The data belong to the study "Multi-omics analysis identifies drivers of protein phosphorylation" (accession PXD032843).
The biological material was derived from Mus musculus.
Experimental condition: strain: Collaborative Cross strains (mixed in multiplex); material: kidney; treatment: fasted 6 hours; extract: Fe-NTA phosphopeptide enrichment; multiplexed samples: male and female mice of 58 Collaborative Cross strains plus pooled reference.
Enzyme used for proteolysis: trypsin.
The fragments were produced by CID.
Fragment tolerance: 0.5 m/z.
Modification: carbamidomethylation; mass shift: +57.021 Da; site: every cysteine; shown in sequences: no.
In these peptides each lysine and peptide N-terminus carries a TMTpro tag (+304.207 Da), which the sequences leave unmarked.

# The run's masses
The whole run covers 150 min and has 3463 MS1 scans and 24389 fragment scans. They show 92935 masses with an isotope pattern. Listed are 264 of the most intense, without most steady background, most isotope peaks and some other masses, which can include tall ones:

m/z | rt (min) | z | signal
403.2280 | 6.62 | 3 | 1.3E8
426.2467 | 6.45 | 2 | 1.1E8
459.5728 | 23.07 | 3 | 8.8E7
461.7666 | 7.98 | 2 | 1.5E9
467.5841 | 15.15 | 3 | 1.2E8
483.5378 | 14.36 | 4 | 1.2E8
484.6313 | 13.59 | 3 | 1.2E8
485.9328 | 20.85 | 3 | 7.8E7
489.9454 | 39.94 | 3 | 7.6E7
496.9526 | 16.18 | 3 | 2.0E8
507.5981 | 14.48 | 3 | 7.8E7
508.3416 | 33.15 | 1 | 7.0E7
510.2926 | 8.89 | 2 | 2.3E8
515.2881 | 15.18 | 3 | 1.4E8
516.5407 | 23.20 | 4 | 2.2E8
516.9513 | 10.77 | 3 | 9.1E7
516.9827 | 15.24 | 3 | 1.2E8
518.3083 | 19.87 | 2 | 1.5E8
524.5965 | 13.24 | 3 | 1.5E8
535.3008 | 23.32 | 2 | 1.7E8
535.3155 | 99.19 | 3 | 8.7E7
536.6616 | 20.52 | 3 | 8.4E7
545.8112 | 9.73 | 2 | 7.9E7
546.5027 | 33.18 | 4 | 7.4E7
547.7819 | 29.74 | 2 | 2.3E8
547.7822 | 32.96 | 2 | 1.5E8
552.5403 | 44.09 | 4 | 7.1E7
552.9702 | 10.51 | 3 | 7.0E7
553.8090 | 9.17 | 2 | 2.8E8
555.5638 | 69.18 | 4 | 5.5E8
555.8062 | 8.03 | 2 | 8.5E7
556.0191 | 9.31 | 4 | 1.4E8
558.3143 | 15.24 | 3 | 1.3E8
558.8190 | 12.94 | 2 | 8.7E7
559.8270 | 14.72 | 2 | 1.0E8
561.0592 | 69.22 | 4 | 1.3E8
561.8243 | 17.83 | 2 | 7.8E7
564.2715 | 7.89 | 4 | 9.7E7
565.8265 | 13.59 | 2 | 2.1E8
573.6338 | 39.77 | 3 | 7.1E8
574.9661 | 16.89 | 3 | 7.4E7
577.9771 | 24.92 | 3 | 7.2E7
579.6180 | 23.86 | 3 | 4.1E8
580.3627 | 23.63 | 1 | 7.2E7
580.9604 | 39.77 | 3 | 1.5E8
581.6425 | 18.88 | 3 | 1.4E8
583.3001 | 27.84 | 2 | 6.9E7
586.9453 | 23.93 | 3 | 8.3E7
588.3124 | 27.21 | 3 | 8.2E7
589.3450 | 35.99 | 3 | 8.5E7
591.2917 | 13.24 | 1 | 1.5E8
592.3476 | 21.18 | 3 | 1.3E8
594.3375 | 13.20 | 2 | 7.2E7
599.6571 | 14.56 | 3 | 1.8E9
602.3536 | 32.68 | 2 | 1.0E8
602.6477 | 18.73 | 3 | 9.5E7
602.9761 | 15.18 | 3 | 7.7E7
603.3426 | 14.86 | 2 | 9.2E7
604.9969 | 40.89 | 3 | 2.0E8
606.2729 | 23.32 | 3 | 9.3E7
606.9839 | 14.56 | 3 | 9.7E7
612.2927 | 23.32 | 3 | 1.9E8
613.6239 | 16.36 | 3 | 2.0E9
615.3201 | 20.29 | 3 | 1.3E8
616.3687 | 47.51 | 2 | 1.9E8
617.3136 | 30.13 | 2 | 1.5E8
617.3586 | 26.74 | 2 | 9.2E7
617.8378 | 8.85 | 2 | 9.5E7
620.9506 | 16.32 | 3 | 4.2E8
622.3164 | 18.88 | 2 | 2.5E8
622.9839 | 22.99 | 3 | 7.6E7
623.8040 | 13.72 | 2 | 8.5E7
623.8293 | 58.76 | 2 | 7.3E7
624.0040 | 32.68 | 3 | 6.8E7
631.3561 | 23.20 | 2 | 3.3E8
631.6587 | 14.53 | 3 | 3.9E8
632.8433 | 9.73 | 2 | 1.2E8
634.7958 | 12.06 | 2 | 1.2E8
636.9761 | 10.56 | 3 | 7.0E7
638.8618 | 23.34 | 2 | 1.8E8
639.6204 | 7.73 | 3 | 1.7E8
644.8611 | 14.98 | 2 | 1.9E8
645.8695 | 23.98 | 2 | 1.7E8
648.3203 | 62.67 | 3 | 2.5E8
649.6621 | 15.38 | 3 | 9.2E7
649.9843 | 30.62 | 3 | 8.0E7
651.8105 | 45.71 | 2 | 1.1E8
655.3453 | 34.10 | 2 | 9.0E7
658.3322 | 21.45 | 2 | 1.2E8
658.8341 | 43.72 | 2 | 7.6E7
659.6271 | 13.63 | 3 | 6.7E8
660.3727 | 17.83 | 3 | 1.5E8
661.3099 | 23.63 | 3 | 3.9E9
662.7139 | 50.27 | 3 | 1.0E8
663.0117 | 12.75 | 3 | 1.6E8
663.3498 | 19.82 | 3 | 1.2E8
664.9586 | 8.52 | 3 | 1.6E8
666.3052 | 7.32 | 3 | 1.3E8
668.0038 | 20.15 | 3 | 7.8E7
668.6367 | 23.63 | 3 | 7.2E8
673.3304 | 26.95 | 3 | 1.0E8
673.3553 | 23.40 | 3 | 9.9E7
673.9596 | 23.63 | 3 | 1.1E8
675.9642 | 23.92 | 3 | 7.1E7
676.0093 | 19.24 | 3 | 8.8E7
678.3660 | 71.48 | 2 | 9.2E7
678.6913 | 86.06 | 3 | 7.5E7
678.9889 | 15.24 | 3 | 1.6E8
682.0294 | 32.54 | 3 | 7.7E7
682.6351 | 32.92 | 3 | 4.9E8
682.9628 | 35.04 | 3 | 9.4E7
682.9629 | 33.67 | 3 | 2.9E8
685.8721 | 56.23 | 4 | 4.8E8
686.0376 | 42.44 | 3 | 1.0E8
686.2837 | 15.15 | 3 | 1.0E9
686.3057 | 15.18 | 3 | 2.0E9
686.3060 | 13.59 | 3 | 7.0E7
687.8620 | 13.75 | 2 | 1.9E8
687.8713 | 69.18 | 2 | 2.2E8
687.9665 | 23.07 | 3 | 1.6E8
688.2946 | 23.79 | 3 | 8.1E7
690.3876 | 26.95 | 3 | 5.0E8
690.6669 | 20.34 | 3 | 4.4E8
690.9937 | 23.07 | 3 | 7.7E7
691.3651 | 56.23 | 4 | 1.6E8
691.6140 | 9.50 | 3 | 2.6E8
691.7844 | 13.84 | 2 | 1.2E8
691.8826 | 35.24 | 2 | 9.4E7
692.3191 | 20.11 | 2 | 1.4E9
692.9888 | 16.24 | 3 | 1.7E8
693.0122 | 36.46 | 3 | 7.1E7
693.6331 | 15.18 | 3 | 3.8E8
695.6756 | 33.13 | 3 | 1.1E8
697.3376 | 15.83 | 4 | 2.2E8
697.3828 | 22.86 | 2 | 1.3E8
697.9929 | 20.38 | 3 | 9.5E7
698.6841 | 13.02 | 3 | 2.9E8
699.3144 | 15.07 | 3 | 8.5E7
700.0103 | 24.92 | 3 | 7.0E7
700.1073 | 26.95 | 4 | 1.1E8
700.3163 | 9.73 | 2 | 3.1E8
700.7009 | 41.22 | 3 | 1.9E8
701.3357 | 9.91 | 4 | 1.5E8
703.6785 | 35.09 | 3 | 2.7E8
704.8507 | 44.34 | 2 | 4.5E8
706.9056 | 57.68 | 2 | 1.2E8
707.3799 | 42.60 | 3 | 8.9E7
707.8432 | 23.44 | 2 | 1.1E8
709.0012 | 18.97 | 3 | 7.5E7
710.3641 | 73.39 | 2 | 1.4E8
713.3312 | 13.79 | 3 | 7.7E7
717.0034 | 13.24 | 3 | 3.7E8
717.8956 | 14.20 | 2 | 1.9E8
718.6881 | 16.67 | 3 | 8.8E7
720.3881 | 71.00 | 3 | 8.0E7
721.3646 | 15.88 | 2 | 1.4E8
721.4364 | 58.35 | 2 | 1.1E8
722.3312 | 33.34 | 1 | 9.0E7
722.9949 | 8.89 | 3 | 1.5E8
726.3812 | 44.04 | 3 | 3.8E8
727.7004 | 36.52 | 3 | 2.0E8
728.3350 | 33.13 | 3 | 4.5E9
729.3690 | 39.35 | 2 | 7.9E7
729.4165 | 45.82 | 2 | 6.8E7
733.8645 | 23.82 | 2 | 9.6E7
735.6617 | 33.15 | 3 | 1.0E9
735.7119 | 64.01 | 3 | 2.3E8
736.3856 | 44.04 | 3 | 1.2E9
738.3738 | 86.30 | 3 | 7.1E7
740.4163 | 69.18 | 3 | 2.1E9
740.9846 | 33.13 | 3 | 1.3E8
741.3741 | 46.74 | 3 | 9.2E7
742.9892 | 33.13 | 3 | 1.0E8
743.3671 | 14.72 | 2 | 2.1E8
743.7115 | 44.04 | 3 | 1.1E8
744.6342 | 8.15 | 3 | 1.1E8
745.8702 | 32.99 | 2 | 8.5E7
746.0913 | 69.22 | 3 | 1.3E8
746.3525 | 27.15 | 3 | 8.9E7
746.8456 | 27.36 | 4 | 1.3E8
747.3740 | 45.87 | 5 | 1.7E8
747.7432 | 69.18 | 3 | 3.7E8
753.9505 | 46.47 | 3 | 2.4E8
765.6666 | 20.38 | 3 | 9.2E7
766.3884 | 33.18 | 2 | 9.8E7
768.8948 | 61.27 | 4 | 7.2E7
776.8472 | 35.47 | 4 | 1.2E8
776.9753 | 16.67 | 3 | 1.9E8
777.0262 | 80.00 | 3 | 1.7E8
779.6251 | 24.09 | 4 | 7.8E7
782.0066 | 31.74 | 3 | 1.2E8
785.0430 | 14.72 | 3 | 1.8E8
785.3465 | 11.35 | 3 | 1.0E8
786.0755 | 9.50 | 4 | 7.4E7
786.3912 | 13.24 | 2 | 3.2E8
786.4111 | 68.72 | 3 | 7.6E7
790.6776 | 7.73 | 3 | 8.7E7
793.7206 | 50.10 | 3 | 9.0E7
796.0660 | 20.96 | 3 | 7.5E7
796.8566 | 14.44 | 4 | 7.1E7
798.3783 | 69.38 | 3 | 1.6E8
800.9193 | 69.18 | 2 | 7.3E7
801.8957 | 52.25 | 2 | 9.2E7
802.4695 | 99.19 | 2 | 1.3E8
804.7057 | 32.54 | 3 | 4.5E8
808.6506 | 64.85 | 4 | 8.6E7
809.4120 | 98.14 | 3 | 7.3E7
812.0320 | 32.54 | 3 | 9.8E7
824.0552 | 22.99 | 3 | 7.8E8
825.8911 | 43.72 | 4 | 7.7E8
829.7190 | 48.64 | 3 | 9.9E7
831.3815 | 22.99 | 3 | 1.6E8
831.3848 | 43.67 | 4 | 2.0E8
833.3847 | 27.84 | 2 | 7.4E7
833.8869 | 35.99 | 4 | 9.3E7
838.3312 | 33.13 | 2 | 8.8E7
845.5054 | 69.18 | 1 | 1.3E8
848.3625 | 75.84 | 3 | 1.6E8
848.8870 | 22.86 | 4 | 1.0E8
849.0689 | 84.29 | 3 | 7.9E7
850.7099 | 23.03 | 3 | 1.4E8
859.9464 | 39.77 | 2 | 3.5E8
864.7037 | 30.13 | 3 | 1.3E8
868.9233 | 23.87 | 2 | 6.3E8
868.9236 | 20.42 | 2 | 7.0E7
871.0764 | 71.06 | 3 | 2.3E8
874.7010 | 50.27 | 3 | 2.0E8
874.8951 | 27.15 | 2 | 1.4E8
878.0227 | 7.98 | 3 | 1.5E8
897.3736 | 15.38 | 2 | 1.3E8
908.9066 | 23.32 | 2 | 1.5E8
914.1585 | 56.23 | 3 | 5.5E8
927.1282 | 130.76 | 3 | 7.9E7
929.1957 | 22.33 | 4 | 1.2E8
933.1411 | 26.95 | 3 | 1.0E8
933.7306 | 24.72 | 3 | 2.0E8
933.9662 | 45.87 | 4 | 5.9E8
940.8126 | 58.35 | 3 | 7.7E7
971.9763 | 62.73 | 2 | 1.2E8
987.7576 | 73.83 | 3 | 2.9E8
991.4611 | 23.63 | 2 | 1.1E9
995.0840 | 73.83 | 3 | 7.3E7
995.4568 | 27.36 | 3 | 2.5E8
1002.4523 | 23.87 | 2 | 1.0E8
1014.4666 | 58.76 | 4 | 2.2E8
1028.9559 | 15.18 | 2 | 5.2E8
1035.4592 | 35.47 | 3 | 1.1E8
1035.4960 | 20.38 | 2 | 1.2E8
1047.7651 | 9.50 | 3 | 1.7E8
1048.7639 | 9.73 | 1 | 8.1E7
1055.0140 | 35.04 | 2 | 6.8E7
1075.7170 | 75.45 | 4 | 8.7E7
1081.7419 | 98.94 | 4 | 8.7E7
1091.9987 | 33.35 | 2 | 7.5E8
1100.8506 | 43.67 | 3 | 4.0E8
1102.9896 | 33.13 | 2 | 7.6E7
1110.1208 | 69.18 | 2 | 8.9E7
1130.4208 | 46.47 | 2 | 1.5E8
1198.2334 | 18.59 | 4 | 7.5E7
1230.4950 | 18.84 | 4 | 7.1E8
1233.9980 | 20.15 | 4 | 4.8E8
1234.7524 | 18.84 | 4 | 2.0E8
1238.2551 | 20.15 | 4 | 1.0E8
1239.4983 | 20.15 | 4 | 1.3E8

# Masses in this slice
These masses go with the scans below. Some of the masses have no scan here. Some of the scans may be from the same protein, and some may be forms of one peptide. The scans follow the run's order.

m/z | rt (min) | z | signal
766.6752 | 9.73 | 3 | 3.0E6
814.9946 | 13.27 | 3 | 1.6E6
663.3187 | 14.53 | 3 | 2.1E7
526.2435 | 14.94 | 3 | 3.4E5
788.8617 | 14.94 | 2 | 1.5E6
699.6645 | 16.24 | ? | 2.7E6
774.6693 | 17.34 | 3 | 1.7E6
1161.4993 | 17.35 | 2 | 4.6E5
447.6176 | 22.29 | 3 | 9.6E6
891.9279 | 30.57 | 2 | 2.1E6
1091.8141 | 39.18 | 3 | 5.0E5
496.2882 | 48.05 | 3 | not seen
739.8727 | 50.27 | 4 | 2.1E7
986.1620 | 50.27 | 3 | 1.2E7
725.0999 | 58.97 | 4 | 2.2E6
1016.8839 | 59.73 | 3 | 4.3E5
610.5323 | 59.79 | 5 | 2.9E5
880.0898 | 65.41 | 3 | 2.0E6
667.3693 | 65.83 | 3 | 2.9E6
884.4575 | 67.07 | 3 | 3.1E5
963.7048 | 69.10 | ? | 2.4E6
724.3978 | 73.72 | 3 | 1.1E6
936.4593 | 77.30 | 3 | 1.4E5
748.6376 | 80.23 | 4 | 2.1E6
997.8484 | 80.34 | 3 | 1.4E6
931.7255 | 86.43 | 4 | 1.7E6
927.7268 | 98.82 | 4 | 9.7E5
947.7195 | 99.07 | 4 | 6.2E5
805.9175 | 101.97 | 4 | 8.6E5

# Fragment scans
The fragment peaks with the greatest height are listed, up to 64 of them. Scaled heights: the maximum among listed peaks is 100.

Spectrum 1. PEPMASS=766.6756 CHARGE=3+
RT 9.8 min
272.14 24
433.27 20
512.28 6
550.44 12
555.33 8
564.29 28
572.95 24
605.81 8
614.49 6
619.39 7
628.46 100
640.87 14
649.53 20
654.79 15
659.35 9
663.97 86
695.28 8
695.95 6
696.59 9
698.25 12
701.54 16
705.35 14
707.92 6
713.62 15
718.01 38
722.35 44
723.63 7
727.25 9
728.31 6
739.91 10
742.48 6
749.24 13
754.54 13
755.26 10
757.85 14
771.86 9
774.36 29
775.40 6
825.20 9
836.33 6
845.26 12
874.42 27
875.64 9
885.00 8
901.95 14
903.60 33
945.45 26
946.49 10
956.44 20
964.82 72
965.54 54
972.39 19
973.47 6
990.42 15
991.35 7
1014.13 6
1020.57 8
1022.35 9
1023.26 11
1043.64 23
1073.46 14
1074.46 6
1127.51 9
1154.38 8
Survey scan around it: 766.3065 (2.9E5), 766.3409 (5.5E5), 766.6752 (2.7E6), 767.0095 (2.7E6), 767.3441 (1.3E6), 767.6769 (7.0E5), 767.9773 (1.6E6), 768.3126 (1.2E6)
Candidate peptides:
#1 QPEDESHQAFSQNGS[Phospho]PR [98%]
Annotation: {"628.46": "b8(2+)", "663.97": "b9(2+)", "964.82": "b15-H3PO4(2+)", "903.60": "b5", "774.36": "b4", "564.29": "b7(2+)", "874.42": "y8-H3PO4", "945.45": "y9-H3PO4", "272.14": "y2", "649.53": "y12-H3PO4(2+)", "433.27": "b1", "972.39": "y8", "654.79": "y11(2+) or b9-H2O(2+)", "990.42": "b6", "1073.46": "y10-H3PO4", "901.95": "b13(2+)", "698.25": "y12(2+)", "946.49": "y9-H3PO4 13C", "1127.51": "b7", "659.35": "b3", "825.20": "y7", "727.25": "y7-H3PO4", "605.81": "y11-H3PO4(2+)", "885.00": "y15(2+)", "1154.38": "y10-NH3", "991.35": "b6 13C", "619.39": "b8-H2O(2+)", "775.40": "b4 13C", "1074.46": "y10-H3PO4 13C"}

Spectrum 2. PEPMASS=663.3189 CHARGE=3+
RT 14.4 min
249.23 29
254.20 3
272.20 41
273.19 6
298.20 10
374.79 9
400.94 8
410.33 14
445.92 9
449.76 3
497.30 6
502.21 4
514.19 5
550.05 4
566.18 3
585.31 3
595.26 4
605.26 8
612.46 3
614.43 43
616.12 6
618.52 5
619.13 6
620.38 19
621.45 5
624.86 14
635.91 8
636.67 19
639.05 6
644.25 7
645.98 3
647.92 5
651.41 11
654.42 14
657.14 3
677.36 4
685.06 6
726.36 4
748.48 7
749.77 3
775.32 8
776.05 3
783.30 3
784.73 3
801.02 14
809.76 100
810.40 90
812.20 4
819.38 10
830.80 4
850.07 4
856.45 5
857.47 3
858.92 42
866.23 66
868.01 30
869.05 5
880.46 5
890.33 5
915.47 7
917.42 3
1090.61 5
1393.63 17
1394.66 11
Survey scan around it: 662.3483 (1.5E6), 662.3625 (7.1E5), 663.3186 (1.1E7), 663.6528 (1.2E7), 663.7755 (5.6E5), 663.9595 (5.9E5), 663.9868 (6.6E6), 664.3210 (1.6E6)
Candidate peptides:
#1 SLDGAAAAESTDRS[Phospho]PR [99%]
Annotation: {"809.76": "b14-H3PO4(2+)", "858.92": "b14(2+)", "272.20": "y2", "249.23": "y4-H3PO4(2+)", "620.38": "b3", "1393.63": "b12", "410.33": "b6(2+)", "1394.66": "b12 13C", "819.38": "b6", "298.20": "y4(2+)", "445.92": "b7(2+)", "374.79": "b5(2+)", "635.91": "y13-H3PO4(2+)", "400.94": "y7-H3PO4(2+)", "775.32": "b13(2+)", "748.48": "b5", "685.06": "y13(2+)", "497.30": "y4-H3PO4", "621.45": "b3 13C", "880.46": "y7-H2O", "890.33": "b7", "514.19": "y8(2+)", "1090.61": "b9", "550.05": "y9(2+)", "677.36": "b4", "595.26": "y4", "449.76": "y7(2+)", "585.31": "y10(2+)", "254.20": "y2-H2O", "749.77": "y15-H3PO4(2+)"}

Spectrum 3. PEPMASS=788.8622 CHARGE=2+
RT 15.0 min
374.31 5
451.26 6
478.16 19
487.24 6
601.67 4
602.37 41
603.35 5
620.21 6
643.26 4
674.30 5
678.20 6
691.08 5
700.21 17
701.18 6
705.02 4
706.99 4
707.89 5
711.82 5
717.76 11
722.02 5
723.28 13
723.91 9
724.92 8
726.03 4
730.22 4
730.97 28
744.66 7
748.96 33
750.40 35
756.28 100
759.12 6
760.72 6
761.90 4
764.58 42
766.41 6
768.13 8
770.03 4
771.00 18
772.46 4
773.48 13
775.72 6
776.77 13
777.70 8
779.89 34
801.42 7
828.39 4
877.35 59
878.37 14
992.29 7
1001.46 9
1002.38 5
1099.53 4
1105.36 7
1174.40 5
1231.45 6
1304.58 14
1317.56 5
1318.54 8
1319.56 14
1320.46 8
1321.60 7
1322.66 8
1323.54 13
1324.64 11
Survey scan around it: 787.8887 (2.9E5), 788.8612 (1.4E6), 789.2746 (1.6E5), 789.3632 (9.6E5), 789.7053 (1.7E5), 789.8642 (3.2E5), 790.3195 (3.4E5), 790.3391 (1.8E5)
Candidate peptides:
#1 S[Phospho]LDGAAAESTDR [99%]
Annotation: {"877.35": "y9", "602.37": "b3-H3PO4", "779.89": "parent-H2O(2+)", "748.96": "y7", "478.16": "y4", "700.21": "b3", "1304.58": "b11-H3PO4", "878.37": "y9 13C", "1001.46": "b8-H3PO4", "801.42": "b6-H3PO4", "1105.36": "y11", "992.29": "y10", "701.18": "b3 13C", "487.24": "b2-H3PO4", "678.20": "y6", "603.35": "b3-H3PO4 13C", "1002.38": "b8-H3PO4 13C", "828.39": "b5", "730.22": "b5-H3PO4", "1099.53": "b8"}

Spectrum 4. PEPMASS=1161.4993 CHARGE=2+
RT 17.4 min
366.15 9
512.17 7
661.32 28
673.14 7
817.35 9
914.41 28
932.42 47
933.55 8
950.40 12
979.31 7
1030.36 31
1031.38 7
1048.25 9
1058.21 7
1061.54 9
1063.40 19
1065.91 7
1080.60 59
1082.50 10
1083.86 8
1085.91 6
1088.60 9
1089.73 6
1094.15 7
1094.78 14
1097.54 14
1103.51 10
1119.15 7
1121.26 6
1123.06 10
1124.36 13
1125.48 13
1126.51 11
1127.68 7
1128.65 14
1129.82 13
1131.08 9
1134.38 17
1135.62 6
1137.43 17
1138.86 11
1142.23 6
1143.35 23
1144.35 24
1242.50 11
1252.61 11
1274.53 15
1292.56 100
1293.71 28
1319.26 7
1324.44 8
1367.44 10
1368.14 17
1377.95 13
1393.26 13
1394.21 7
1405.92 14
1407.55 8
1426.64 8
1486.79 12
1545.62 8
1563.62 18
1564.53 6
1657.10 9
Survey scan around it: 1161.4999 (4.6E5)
Candidate peptides:
#1 LQDSS[Phospho]DPDTGSEEEVSSR [65%]
#2 LQDS[Phospho]SDPDTGSEEEVSSR [20%]
The fragments leave the site open.
Annotation (top candidate): {"1292.56": "y12", "1080.60": "y10", "932.42": "b6-H3PO4", "1030.36": "b6", "1293.71": "y12 13C", "661.32": "b3", "1144.35": "b8-H3PO4", "1063.40": "y10-NH3", "1563.62": "y15-H3PO4", "1274.53": "y12-H2O", "1242.50": "b8", "817.35": "b5-H3PO4 or y7-H2O", "1407.55": "y13", "933.55": "b6-H3PO4 13C", "1031.38": "b6 13C", "979.31": "y9", "1564.53": "y15-H3PO4 13C"}

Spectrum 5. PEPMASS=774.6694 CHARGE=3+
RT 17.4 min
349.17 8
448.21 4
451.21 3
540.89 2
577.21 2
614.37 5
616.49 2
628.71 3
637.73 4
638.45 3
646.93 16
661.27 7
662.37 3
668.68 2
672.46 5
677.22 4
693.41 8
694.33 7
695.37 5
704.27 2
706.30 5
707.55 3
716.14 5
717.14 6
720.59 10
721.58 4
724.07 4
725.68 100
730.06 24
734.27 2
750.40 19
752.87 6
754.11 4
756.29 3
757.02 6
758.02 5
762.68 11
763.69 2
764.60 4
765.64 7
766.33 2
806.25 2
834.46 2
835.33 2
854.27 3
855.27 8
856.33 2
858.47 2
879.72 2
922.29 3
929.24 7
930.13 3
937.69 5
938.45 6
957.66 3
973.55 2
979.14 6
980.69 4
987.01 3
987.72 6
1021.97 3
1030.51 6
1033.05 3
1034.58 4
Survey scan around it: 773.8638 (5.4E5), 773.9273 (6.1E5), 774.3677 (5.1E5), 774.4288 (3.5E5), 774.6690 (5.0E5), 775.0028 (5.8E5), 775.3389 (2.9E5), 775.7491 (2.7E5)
Candidate peptides:
#1 LQDS[Phospho]SDPDTGSEEEVSSR [55%]
#2 LQDSS[Phospho]DPDTGSEEEVSSR [45%]
The fragments leave the site open.
Annotation (top candidate): {"646.93": "y12(2+)", "349.17": "y3", "661.27": "b3", "1030.51": "b6", "706.30": "y6", "448.21": "y4", "922.29": "y8", "662.37": "b3 13C", "577.21": "y5"}

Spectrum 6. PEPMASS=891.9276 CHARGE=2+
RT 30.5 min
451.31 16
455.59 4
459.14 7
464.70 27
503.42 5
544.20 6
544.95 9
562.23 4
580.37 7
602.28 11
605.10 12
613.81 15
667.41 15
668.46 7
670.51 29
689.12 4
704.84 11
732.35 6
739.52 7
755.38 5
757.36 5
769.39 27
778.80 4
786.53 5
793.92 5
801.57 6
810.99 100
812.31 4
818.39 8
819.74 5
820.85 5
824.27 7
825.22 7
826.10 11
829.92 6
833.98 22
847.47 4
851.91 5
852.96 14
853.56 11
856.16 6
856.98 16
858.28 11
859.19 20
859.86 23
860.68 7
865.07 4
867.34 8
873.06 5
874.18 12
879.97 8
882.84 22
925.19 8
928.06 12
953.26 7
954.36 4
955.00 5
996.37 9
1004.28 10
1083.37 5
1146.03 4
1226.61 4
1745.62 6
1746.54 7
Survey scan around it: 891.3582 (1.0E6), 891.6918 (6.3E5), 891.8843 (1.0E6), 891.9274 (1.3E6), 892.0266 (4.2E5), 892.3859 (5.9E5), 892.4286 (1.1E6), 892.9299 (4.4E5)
Candidate peptides:
#1 VVVHQETEIS[Phospho]EE [98%]
Annotation: {"670.51": "b9(2+)", "769.39": "b11-H3PO4(2+)", "882.84": "parent-H2O(2+)", "613.81": "b8(2+)", "602.28": "b3", "704.84": "b10-H3PO4(2+)", "996.37": "b6", "867.34": "b5", "818.39": "b11(2+) or y7-H3PO4", "459.14": "y4-H3PO4", "739.52": "b4", "1083.37": "y9-H3PO4", "503.42": "b2", "1226.61": "b8", "689.12": "y6-H3PO4"}

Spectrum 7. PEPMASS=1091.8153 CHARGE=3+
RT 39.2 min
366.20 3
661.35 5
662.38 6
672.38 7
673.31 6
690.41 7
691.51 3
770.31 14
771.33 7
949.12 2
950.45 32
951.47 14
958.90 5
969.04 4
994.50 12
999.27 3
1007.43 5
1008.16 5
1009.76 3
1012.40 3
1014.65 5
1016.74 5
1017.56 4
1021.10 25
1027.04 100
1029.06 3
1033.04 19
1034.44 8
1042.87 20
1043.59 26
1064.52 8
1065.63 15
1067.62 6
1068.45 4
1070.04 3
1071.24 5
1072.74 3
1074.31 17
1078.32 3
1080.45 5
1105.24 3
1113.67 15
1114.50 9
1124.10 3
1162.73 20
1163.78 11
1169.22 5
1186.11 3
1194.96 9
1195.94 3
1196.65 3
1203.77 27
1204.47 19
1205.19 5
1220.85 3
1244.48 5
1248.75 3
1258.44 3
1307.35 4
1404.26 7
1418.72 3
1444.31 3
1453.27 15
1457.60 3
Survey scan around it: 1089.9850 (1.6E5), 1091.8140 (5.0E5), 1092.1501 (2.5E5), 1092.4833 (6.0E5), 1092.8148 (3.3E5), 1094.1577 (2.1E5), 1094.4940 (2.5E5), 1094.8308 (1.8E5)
Candidate peptides:
#1 LQDSSDPDTGSEEEVSSRLS[Phospho]PPHS[Phospho]PR [75%]
#2 something else [25%]
Annotation: {"950.45": "b6", "1203.77": "b20-H3PO4(2+)", "1162.73": "y20(2+) or b8", "1113.67": "y20-H3PO4(2+) or y19(2+)", "770.31": "y6", "951.47": "b6 13C", "1034.44": "b17(2+)", "672.38": "y6-H3PO4", "771.33": "y6 13C", "1169.22": "b19(2+)", "661.35": "b3", "1007.43": "y18-H3PO4(2+)"}

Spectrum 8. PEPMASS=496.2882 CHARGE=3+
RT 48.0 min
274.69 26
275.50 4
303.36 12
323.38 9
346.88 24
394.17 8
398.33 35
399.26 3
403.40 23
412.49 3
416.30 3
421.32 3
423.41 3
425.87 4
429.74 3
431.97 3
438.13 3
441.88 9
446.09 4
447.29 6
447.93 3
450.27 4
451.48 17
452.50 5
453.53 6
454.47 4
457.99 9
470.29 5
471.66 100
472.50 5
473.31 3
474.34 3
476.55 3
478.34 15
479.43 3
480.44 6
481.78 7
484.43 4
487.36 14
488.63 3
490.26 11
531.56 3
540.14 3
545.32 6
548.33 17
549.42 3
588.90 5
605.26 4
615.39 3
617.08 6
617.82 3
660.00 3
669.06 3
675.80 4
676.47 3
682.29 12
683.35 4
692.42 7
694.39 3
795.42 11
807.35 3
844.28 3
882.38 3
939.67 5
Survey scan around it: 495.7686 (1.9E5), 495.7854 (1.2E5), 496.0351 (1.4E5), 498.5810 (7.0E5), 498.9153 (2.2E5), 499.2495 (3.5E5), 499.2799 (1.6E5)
Candidate peptides:
#1 S[Phospho]PILSGPK [99%]
Annotation: {"398.33": "b4(2+)", "274.69": "y2(2+)", "346.88": "y4(2+)", "403.40": "y5(2+)", "451.48": "y1 or y6-NH3(2+)", "548.33": "y2", "303.36": "y3(2+)", "682.29": "b3", "490.26": "parent-H2O(3+)", "795.42": "b4", "441.88": "b5(2+)", "692.42": "y4", "683.35": "b3 13C", "549.42": "y2 13C", "882.38": "b5"}

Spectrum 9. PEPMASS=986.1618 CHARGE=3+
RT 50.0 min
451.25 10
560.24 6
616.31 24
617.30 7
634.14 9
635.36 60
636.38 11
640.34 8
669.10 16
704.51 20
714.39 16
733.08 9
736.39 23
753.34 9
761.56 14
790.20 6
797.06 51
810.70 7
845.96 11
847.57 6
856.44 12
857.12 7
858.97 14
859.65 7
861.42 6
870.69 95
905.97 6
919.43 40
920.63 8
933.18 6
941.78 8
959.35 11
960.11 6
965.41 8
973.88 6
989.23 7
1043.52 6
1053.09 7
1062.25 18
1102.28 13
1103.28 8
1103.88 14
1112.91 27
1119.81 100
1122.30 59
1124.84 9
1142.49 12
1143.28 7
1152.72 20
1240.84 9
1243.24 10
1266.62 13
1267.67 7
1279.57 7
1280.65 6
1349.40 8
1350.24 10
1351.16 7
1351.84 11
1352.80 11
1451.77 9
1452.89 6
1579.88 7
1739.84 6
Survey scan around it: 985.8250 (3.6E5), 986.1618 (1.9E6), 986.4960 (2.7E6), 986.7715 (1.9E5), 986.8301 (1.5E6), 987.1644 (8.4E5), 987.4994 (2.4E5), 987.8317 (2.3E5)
Candidate peptides:
#1 S[Phospho]LEPSENVHGAGGAFPASQTPSK [99%]
Annotation: {"1119.81": "y8", "870.69": "b15-H3PO4(2+)", "635.36": "y3", "1122.30": "y20(2+)", "797.06": "b14-H3PO4(2+)", "919.43": "b15(2+)", "1112.91": "b20-H3PO4(2+) or y20-H2O(2+)", "616.31": "b3-H3PO4", "736.39": "y4", "1152.72": "b20-H2O(2+)", "704.51": "b11-H3PO4(2+)", "1062.25": "b19-H3PO4(2+)", "669.10": "b10-H3PO4(2+)", "714.39": "b3", "858.97": "y15(2+)", "761.56": "b13-H3PO4(2+)", "1266.62": "y9", "1142.49": "b8-H3PO4", "959.35": "b16-NH3(2+) or b16-H2O(2+)", "636.38": "y3 13C", "845.96": "b14(2+)", "451.25": "y1", "1243.24": "y22(2+)", "733.08": "b12-H3PO4(2+)", "1451.77": "y12", "634.14": "y9(2+)", "640.34": "b9-H3PO4(2+)", "965.41": "y17(2+)", "1279.57": "b9-H3PO4", "1267.67": "y9 13C", "1579.88": "y14", "1452.89": "y12 13C", "560.24": "y8(2+)", "1739.84": "b15-H3PO4", "1280.65": "b9-H3PO4 13C", "1043.52": "b7-H3PO4"}

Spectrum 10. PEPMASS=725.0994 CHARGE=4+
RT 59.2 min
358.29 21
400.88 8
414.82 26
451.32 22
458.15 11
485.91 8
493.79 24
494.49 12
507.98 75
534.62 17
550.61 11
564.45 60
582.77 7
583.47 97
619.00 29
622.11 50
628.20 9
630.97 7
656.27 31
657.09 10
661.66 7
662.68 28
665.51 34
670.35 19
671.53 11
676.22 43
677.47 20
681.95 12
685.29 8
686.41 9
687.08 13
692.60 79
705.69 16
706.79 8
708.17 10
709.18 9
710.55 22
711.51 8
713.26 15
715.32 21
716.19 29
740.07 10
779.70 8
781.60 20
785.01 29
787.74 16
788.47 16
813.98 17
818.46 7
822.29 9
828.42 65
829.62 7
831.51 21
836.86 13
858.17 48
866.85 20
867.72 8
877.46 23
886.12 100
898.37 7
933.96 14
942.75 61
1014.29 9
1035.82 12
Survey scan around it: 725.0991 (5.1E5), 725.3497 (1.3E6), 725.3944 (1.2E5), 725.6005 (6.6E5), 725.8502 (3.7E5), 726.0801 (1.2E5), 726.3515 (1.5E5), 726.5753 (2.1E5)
Candidate peptides:
#1 HGTDLWIDSMNSAPSHS[Phospho]PEK [80%]
#2 HGTDLWIDSMNSAPS[Phospho]HSPEK [15%]
The fragments leave the site open.
Annotation (top candidate): {"886.12": "y13(2+)", "583.47": "y7(2+)", "507.98": "b6(2+)", "828.42": "b5 or y12(2+)", "942.75": "y14(2+)", "564.45": "b7(2+)", "622.11": "b8(2+)", "665.51": "b9(2+)", "785.01": "y11(2+)", "619.00": "y8(2+)", "414.82": "b5(2+)", "451.32": "y1", "831.51": "b12(2+)", "715.32": "b4", "358.29": "b4(2+)", "866.85": "b13(2+)", "677.47": "y3", "1035.82": "y15(2+)", "485.91": "y6-H3PO4(2+)"}

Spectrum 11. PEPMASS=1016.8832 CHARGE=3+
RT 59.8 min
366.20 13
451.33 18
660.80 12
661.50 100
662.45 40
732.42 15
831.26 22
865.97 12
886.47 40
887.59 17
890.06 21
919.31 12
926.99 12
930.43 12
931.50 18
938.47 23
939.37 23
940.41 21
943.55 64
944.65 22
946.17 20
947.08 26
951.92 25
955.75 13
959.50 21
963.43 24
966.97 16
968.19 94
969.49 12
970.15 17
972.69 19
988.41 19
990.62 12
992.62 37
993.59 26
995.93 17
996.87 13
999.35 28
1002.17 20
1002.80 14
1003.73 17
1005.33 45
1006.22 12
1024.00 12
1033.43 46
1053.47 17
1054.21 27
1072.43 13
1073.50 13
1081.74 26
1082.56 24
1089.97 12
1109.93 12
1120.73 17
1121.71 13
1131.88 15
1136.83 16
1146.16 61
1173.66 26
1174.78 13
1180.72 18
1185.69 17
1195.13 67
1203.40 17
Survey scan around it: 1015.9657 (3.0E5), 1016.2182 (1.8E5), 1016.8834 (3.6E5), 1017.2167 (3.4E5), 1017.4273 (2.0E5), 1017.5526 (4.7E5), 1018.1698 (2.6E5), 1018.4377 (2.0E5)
Candidate peptides:
#1 SPRPTSAPAIAQS[Phospho]QVTEGPGAPIK [85%]
#2 something else [15%]
Annotation: {"661.50": "y3", "943.55": "y7", "1033.43": "b18-H3PO4(2+)", "662.45": "y3 13C", "886.47": "y6", "1173.66": "y9", "938.47": "b15(2+)", "944.65": "y7 13C", "451.33": "y1", "887.59": "y6 13C", "1053.47": "b17(2+)", "732.42": "y4", "1174.78": "y9 13C", "1072.43": "y8", "930.43": "b6"}

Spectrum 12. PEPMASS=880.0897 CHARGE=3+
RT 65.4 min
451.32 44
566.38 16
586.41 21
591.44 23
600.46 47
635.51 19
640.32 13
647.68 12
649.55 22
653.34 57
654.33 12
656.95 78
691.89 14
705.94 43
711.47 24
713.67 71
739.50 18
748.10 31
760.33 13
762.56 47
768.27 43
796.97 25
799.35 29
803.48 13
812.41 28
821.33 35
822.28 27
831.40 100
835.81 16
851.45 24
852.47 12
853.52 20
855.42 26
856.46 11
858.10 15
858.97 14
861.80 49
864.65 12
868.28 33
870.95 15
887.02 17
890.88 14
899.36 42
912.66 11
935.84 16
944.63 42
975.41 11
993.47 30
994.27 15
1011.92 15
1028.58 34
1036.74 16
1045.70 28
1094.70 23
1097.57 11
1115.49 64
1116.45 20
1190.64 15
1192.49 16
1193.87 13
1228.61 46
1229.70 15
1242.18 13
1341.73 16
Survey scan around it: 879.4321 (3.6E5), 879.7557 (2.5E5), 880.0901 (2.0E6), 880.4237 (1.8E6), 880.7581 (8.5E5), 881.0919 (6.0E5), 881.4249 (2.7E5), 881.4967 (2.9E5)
Candidate peptides:
#1 S[Phospho]GSLESQSHLLSEMDSDK [75%]
#2 SGS[Phospho]LESQSHLLSEMDSDK [25%]
The fragments leave the site open.
Annotation (top candidate): {"656.95": "b10-H3PO4(2+)", "713.67": "b11-H3PO4(2+)", "1115.49": "y7", "653.34": "y3", "762.56": "b11(2+)", "600.46": "b9-H3PO4(2+)", "1228.61": "y8", "451.32": "y1", "768.27": "y4", "705.94": "b10(2+)", "899.36": "y5", "944.63": "b15-H3PO4(2+)", "821.33": "b13-H3PO4(2+)", "1028.58": "y6", "993.47": "b15(2+)", "1045.70": "b17-H3PO4(2+)", "796.97": "b12-H2O(2+)", "1094.70": "b17(2+)", "649.55": "b9(2+)", "1116.45": "y7 13C", "887.02": "b14-H3PO4(2+)", "935.84": "b14(2+)", "566.38": "y2", "1341.73": "y9", "1011.92": "y15(2+)", "1229.70": "y8 13C", "890.88": "y13(2+)", "760.33": "b5-H3PO4", "640.32": "b9-H2O(2+)", "654.33": "y3 13C", "975.41": "b7-H3PO4"}

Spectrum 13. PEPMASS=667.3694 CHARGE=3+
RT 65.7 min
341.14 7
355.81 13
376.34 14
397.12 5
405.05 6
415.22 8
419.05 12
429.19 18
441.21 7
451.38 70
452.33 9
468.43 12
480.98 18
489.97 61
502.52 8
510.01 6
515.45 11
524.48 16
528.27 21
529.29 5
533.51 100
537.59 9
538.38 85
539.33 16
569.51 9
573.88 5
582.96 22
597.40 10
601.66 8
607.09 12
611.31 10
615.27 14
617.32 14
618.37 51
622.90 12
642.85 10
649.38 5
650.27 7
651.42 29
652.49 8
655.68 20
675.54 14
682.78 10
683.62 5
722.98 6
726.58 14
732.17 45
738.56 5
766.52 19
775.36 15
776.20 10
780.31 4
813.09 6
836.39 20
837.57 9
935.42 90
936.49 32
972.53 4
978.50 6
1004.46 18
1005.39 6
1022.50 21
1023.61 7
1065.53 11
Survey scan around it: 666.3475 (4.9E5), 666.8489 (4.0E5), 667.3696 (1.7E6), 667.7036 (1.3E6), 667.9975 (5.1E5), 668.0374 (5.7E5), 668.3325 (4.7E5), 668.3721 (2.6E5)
Candidate peptides:
#1 APS[Phospho]PVVSPTELSK [99%]
Annotation: {"533.51": "y7(2+)", "935.42": "b6", "538.38": "y2", "451.38": "y1", "489.97": "y6(2+)", "732.17": "b11(2+)", "936.49": "b6 13C", "651.42": "y3", "582.96": "y8(2+)", "1022.50": "b7", "836.39": "b5", "766.52": "b12-H2O(2+)", "1004.46": "b7-H2O", "524.48": "y7-H2O(2+)", "539.33": "y2 13C", "775.36": "b12(2+)", "726.58": "b12-H3PO4(2+)", "376.34": "b1", "675.54": "b10(2+)", "468.43": "b6(2+)", "1065.53": "y7", "682.78": "b11-H3PO4(2+)", "611.31": "b9(2+)", "837.57": "b5 13C", "452.33": "y1 13C", "652.49": "y3 13C", "441.21": "y5(2+)", "1023.61": "b7 13C", "1005.39": "b7-H2O 13C", "978.50": "y6", "722.98": "b11-H2O(2+)", "813.09": "y12(2+)", "573.88": "y8-H2O(2+)", "738.56": "b5-H3PO4", "780.31": "y4"}

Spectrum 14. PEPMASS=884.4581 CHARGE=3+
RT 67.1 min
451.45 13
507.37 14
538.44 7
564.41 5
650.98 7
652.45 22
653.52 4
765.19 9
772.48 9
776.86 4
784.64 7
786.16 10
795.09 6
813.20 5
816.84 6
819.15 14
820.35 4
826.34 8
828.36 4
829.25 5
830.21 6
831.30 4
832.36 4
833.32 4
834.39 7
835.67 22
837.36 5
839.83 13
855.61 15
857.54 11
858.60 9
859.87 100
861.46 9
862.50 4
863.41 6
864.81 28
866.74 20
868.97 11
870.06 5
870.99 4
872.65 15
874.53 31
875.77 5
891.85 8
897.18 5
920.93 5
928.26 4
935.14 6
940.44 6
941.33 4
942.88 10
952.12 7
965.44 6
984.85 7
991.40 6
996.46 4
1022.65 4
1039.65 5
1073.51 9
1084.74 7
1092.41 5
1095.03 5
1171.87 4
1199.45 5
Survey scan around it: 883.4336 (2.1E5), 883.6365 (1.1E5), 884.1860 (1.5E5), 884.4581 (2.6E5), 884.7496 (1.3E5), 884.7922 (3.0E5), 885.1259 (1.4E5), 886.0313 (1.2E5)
Candidate peptides:
#1 TTPPASPQSFGSGS[Phospho]LSINSK [25%]
#2 TTPPASPQS[Phospho]FGSGSLSINSK [25%]
#3 TTPPASPQSFGS[Phospho]GSLSINSK [25%]
#4 TTPPASPQSFGSGSLS[Phospho]INSK [15%]
The fragments leave the site open.
Annotation (top candidate): {"652.45": "y3", "507.37": "b2", "451.45": "y1", "772.48": "b5", "1073.51": "y18(2+)", "538.44": "y2", "1084.74": "b8", "795.09": "b14-H3PO4(2+)", "897.18": "y14(2+)", "653.52": "y3 13C"}

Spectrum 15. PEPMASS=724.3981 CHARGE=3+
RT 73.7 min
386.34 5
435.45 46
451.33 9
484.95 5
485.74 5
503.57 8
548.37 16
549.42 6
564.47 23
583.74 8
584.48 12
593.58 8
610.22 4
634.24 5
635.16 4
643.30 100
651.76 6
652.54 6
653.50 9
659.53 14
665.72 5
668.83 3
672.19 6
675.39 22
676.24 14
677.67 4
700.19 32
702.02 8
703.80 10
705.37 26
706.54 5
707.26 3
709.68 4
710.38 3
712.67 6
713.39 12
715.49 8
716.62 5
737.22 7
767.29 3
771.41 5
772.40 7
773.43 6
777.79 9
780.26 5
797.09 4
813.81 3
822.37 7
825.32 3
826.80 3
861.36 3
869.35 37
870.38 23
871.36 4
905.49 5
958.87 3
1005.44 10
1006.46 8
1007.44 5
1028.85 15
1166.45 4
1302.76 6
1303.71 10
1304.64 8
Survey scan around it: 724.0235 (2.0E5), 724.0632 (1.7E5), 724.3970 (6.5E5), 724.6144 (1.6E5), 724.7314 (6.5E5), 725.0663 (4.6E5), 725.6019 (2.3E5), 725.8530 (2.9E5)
Candidate peptides:
#1 QGIAVMTPTVPGS[Phospho]PK [99%]
Annotation: {"643.30": "b10-H2O(2+)", "435.45": "y5(2+)", "869.35": "y5", "700.19": "y10(2+) or b11(2+)", "870.38": "y5 13C", "548.37": "y2", "1005.44": "b7", "451.33": "y1", "583.74": "y8(2+)", "715.49": "y3", "593.58": "b9-H2O(2+)", "1006.46": "b7 13C", "772.40": "y4", "549.42": "y2 13C", "1302.76": "b10", "634.24": "y9(2+)", "386.34": "y5-H3PO4(2+)", "771.41": "y5-H3PO4", "716.62": "y3 13C"}

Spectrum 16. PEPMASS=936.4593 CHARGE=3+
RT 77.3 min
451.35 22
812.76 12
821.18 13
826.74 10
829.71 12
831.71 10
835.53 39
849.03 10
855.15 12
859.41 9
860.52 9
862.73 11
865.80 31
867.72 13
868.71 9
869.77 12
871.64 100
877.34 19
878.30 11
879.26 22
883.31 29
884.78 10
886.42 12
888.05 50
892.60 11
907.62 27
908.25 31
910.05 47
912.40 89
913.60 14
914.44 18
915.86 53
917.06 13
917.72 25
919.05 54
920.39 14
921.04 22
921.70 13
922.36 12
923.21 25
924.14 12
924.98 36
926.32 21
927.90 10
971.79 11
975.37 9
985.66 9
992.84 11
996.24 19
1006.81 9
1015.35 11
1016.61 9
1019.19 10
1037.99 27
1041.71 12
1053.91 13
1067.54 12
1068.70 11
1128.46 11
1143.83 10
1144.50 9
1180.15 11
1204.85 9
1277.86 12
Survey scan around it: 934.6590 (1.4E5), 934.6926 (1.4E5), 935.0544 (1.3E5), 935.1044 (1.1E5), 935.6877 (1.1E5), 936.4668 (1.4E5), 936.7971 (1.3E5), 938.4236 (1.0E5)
Candidate peptides:
#1 FACLSPGYYSPDYGIPS[Phospho]PK [40%]
#2 FACLSPGYYS[Phospho]PDYGIPSPK [10%]
#3 something else [50%]
The fragments leave the site open.
Annotation (top candidate): {"865.80": "y13-H3PO4(2+)", "883.31": "b5", "451.35": "y1", "1006.81": "y15(2+)"}

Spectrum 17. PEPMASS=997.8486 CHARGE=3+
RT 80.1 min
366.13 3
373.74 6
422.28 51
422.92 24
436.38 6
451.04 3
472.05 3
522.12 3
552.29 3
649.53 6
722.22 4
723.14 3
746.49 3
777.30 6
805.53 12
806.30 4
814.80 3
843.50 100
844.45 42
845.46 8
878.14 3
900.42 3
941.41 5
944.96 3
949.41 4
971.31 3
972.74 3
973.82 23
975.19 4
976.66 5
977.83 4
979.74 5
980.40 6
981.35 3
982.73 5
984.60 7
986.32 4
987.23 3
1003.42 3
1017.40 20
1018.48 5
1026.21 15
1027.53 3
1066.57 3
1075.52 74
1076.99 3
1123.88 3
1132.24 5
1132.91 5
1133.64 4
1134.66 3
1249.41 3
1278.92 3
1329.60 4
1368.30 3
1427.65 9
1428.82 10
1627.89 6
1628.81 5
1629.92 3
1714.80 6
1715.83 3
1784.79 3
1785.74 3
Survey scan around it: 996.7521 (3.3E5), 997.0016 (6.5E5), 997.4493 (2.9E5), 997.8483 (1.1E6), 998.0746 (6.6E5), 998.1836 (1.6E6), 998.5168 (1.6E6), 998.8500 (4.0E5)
Candidate peptides:
#1 MPDEPEEPVVTVSS[Phospho]PAVPPPTK [90%]
#2 MPDEPEEPVVTVS[Phospho]SPAVPPPTK [5%]
The fragments leave the site open.
Annotation (top candidate): {"843.50": "y5", "422.28": "y5(2+)", "844.45": "y5 13C", "1026.21": "b17-H3PO4(2+)", "805.53": "b12-H2O(2+)", "1428.82": "b10 13C", "1427.65": "b10", "1627.89": "b12", "436.38": "b1", "1714.80": "b13", "649.53": "y3", "777.30": "b4", "373.74": "y4(2+)", "1628.81": "b12 13C", "976.66": "b16-H3PO4(2+)", "1715.83": "b13 13C", "746.49": "y4", "552.29": "y2", "1003.42": "b6", "1278.92": "y21(2+)", "472.05": "y6(2+)"}

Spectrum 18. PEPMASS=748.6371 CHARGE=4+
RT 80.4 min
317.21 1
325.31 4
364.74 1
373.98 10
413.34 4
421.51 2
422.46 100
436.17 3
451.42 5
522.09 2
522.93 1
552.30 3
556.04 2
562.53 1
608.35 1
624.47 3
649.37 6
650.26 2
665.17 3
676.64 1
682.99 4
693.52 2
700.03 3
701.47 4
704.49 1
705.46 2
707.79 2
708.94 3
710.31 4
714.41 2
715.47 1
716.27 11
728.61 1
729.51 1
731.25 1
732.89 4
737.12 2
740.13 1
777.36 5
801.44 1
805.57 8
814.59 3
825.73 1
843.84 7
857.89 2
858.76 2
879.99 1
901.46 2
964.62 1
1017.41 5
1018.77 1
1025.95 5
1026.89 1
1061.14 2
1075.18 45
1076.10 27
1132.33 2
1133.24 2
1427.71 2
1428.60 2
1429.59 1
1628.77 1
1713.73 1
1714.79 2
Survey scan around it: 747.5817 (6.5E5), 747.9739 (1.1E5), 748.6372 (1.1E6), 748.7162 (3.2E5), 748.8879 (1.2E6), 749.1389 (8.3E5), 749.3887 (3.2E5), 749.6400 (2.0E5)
The same neutral mass as scan 17, at another charge and at about the same time. The peaks in common include scan 17's b1, b4, b10, b13, y2, y3, y4(2+) and y5(2+).
Candidate peptides:
#1 MPDEPEEPVVTVSS[Phospho]PAVPPPTK [95%]
Annotation: {"422.46": "y5(2+)", "1075.18": "b17(2+)", "373.98": "y4(2+)", "805.57": "b12-H2O(2+)", "649.37": "y3", "777.36": "b4", "451.42": "y1", "732.89": "y11(2+)", "682.99": "y10(2+)", "325.31": "y3(2+)", "814.59": "b12(2+)", "436.17": "b1", "552.30": "y2", "857.89": "b13(2+)", "650.26": "y3 13C", "1714.79": "b13", "1427.71": "b10"}

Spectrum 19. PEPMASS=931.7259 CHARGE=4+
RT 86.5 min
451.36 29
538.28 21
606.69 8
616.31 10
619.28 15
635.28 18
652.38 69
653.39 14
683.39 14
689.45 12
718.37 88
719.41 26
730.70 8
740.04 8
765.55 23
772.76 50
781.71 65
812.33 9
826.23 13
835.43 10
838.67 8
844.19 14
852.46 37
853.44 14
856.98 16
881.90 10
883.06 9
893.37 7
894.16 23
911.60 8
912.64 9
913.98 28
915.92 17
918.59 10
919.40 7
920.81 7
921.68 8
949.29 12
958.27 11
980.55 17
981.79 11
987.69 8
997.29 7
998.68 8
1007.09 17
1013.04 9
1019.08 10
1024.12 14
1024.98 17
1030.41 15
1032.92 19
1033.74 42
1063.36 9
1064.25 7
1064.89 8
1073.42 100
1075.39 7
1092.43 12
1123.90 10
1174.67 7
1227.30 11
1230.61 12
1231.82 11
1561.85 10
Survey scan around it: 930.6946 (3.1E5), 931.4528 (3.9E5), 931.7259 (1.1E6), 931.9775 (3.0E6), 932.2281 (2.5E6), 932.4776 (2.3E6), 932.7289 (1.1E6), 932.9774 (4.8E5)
Candidate peptides:
#1 QSVVPSQSLM[Oxidation]TT[Phospho]PPASPQSFGSGSLSINSK [40%]
#2 QSVVPSQSLM[Oxidation]TTPPAS[Phospho]PQSFGSGSLSINSK [30%]
#3 QSVVPSQSLM[Oxidation]T[Phospho]TPPASPQSFGSGSLSINSK [5%]
#4 something else [25%]
The fragments leave the site open.
Annotation (top candidate): {"718.37": "b4", "652.38": "y3", "852.46": "y5", "451.36": "y1", "913.98": "b15-H3PO4(2+)", "719.41": "b4 13C", "765.55": "y4", "538.28": "y2", "1032.92": "y18(2+)", "635.28": "y3-NH3", "856.98": "y14(2+)", "619.28": "b3", "653.39": "y3 13C", "853.44": "y5 13C", "1024.12": "y18-H2O(2+)", "1230.61": "b9", "689.45": "b10(2+)", "1123.90": "y19(2+)", "1561.85": "b12-H3PO4", "835.43": "y5-NH3", "740.04": "b11(2+)", "997.29": "b16-H2O(2+)"}

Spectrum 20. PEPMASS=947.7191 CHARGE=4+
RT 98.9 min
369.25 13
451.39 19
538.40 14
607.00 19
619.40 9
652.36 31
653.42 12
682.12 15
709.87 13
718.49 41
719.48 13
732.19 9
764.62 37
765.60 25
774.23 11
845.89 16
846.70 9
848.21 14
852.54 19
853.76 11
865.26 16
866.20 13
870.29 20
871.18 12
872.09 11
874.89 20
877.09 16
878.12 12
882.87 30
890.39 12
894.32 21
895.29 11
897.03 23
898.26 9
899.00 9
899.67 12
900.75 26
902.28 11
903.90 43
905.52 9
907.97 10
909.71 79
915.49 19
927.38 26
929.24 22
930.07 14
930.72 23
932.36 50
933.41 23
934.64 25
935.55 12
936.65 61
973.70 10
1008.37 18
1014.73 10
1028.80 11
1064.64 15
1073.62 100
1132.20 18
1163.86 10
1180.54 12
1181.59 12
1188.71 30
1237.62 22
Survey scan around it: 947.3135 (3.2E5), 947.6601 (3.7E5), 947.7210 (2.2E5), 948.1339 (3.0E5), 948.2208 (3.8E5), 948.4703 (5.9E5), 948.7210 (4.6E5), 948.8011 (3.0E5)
Candidate peptides: none found

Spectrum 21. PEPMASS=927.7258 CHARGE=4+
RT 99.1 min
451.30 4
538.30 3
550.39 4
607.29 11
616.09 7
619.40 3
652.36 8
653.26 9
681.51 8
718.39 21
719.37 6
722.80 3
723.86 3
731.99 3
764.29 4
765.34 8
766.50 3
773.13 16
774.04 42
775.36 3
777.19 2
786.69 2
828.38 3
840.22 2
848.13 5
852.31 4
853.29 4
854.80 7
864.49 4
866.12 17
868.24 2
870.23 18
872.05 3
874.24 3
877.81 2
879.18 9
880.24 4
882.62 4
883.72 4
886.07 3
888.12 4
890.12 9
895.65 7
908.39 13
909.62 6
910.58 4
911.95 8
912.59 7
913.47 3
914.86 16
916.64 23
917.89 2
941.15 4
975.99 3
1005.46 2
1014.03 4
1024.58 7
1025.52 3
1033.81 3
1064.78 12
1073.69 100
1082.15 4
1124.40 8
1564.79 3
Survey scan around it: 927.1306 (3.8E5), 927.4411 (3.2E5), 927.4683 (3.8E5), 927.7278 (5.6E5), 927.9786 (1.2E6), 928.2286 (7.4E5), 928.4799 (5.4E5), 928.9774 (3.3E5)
Candidate peptides:
#1 QSVVPSQSLMTTPPAS[Phospho]PQSFGSGSLSINSK [45%]
#2 QSVVPSQSLMTTPPASPQS[Phospho]FGSGSLSINSK [15%]
#3 QSVVPSQSLMTTPPASPQSFGSGS[Phospho]LSINSK [10%]
#4 QSVVPSQSLMTTPPASPQSFGS[Phospho]GSLSINSK [10%]
#5 something else [20%]
The fragments leave the site open.
Annotation (top candidate): {"718.39": "b4", "914.86": "b15(2+)", "652.36": "y3", "681.51": "b10(2+)", "765.34": "y4", "719.37": "b4 13C", "451.30": "y1", "538.30": "y2", "619.40": "b3", "766.50": "y4 13C"}

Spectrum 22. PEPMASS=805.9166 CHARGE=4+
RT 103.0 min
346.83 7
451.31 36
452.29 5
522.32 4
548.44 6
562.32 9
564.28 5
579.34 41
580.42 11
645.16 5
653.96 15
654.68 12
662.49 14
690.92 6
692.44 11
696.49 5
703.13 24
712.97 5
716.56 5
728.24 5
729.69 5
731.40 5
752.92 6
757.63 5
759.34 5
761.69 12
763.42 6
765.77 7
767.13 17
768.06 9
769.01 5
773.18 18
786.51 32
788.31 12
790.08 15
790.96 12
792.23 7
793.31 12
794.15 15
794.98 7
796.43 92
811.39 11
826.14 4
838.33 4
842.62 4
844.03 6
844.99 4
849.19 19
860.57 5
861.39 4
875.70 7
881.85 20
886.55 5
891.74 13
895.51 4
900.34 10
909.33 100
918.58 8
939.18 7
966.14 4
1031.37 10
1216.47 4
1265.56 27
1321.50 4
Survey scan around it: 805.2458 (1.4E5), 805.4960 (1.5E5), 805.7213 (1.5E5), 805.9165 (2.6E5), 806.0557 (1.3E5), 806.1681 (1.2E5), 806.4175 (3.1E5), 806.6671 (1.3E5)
Candidate peptides:
#1 YLAICHPLTYNTHMS[Phospho]WRIQK [50%]
#2 YLAICHPLTYNT[Phospho]HMSWRIQK [10%]
#3 something else [40%]
The fragments leave the site open.
Annotation (top candidate): {"579.34": "y2", "451.31": "y1", "1265.56": "b17(2+)", "881.85": "b18(3+)", "794.15": "y10-H3PO4(2+)", "891.74": "b19-H3PO4(3+)", "811.39": "b17-H3PO4(3+)", "692.44": "y3", "1031.37": "y13(2+) or y14-H3PO4(2+)", "562.32": "y2-NH3 or y10(3+)", "346.83": "y3(2+)", "452.29": "y1 13C", "826.14": "b11(2+)", "1216.47": "b17-H3PO4(2+)"}

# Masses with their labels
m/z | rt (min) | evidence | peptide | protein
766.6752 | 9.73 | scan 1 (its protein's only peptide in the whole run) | QPEDESHQAFSQNGS[Phospho]PR | Magi3 (rests on one peptide)
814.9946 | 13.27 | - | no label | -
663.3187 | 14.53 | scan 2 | SLDGAAAAESTDRS[Phospho]PR | Epb41
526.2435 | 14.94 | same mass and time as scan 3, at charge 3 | S[Phospho]LDGAAAESTDR | a variant or close relative of Epb41
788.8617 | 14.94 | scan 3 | S[Phospho]LDGAAAESTDR | a variant or close relative of Epb41
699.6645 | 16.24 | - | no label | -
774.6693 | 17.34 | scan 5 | LQDS[Phospho]SDPDTGSEEEVSSR (site uncertain) | Arhgef2
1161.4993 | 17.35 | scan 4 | LQDSS[Phospho]DPDTGSEEEVSSR (site uncertain) | Arhgef2
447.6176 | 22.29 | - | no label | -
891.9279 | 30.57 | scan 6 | VVVHQETEIS[Phospho]EE | Epb41
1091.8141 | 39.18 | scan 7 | LQDSSDPDTGSEEEVSSRLS[Phospho]PPHS[Phospho]PR (uncertain) | Arhgef2, if the peptide is right
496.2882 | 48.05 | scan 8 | S[Phospho]PILSGPK | Shank2
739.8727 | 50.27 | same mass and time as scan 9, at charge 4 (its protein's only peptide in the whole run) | S[Phospho]LEPSENVHGAGGAFPASQTPSK | Src (rests on one peptide)
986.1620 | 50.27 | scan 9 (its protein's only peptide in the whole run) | S[Phospho]LEPSENVHGAGGAFPASQTPSK | Src (rests on one peptide)
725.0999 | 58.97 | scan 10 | HGTDLWIDSMNSAPSHS[Phospho]PEK (site uncertain) | Arfgap2
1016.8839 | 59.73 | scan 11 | SPRPTSAPAIAQS[Phospho]QVTEGPGAPIK | Epb41
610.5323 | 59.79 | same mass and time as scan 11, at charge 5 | SPRPTSAPAIAQS[Phospho]QVTEGPGAPIK | Epb41
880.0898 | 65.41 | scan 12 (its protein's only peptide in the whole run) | S[Phospho]GSLESQSHLLSEMDSDK (site uncertain) | Frmd4b (rests on one peptide)
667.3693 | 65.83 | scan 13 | APS[Phospho]PVVSPTELSK | Shank2
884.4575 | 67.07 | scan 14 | TTPPASPQSFGSGS[Phospho]LSINSK (site uncertain) | Epb41
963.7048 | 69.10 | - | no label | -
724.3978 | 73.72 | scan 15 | QGIAVMTPTVPGS[Phospho]PK | Shank2
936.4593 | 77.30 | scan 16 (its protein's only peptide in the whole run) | FACLSPGYYSPDYGIPS[Phospho]PK (only a guess) | Ankrd11, if the peptide is right (rests on one peptide)
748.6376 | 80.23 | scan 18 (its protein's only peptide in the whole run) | MPDEPEEPVVTVSS[Phospho]PAVPPPTK | Brd4 (rests on one peptide)
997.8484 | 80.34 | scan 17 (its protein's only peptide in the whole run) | MPDEPEEPVVTVSS[Phospho]PAVPPPTK (site uncertain) | Brd4 (rests on one peptide)
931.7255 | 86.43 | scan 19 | QSVVPSQSLM[Oxidation]TT[Phospho]PPASPQSFGSGSLSINSK (only a guess) | Epb41, if the peptide is right
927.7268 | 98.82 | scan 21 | QSVVPSQSLMTTPPAS[Phospho]PQSFGSGSLSINSK (only a guess) | Epb41, if the peptide is right
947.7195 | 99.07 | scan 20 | no label | -
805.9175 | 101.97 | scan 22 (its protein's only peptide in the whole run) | YLAICHPLTYNTHMS[Phospho]WRIQK (uncertain) | Or3a4, if the peptide is right (rests on one peptide)

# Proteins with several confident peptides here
- Scans 2, 3, 6, 11 and 14: 5 peptides of Protein 4.1 (Epb41, A0A068WAQ5) or of its close relatives. Scans 19 and 21 may belong here too.
- Scans 8, 13 and 15: 3 peptides of SH3 and multiple ankyrin repeat domains protein 2 (Shank2, Q80Z38). These scans cover residues 444-458, 1238-1245 and 1332-1344 of its 1476 residues.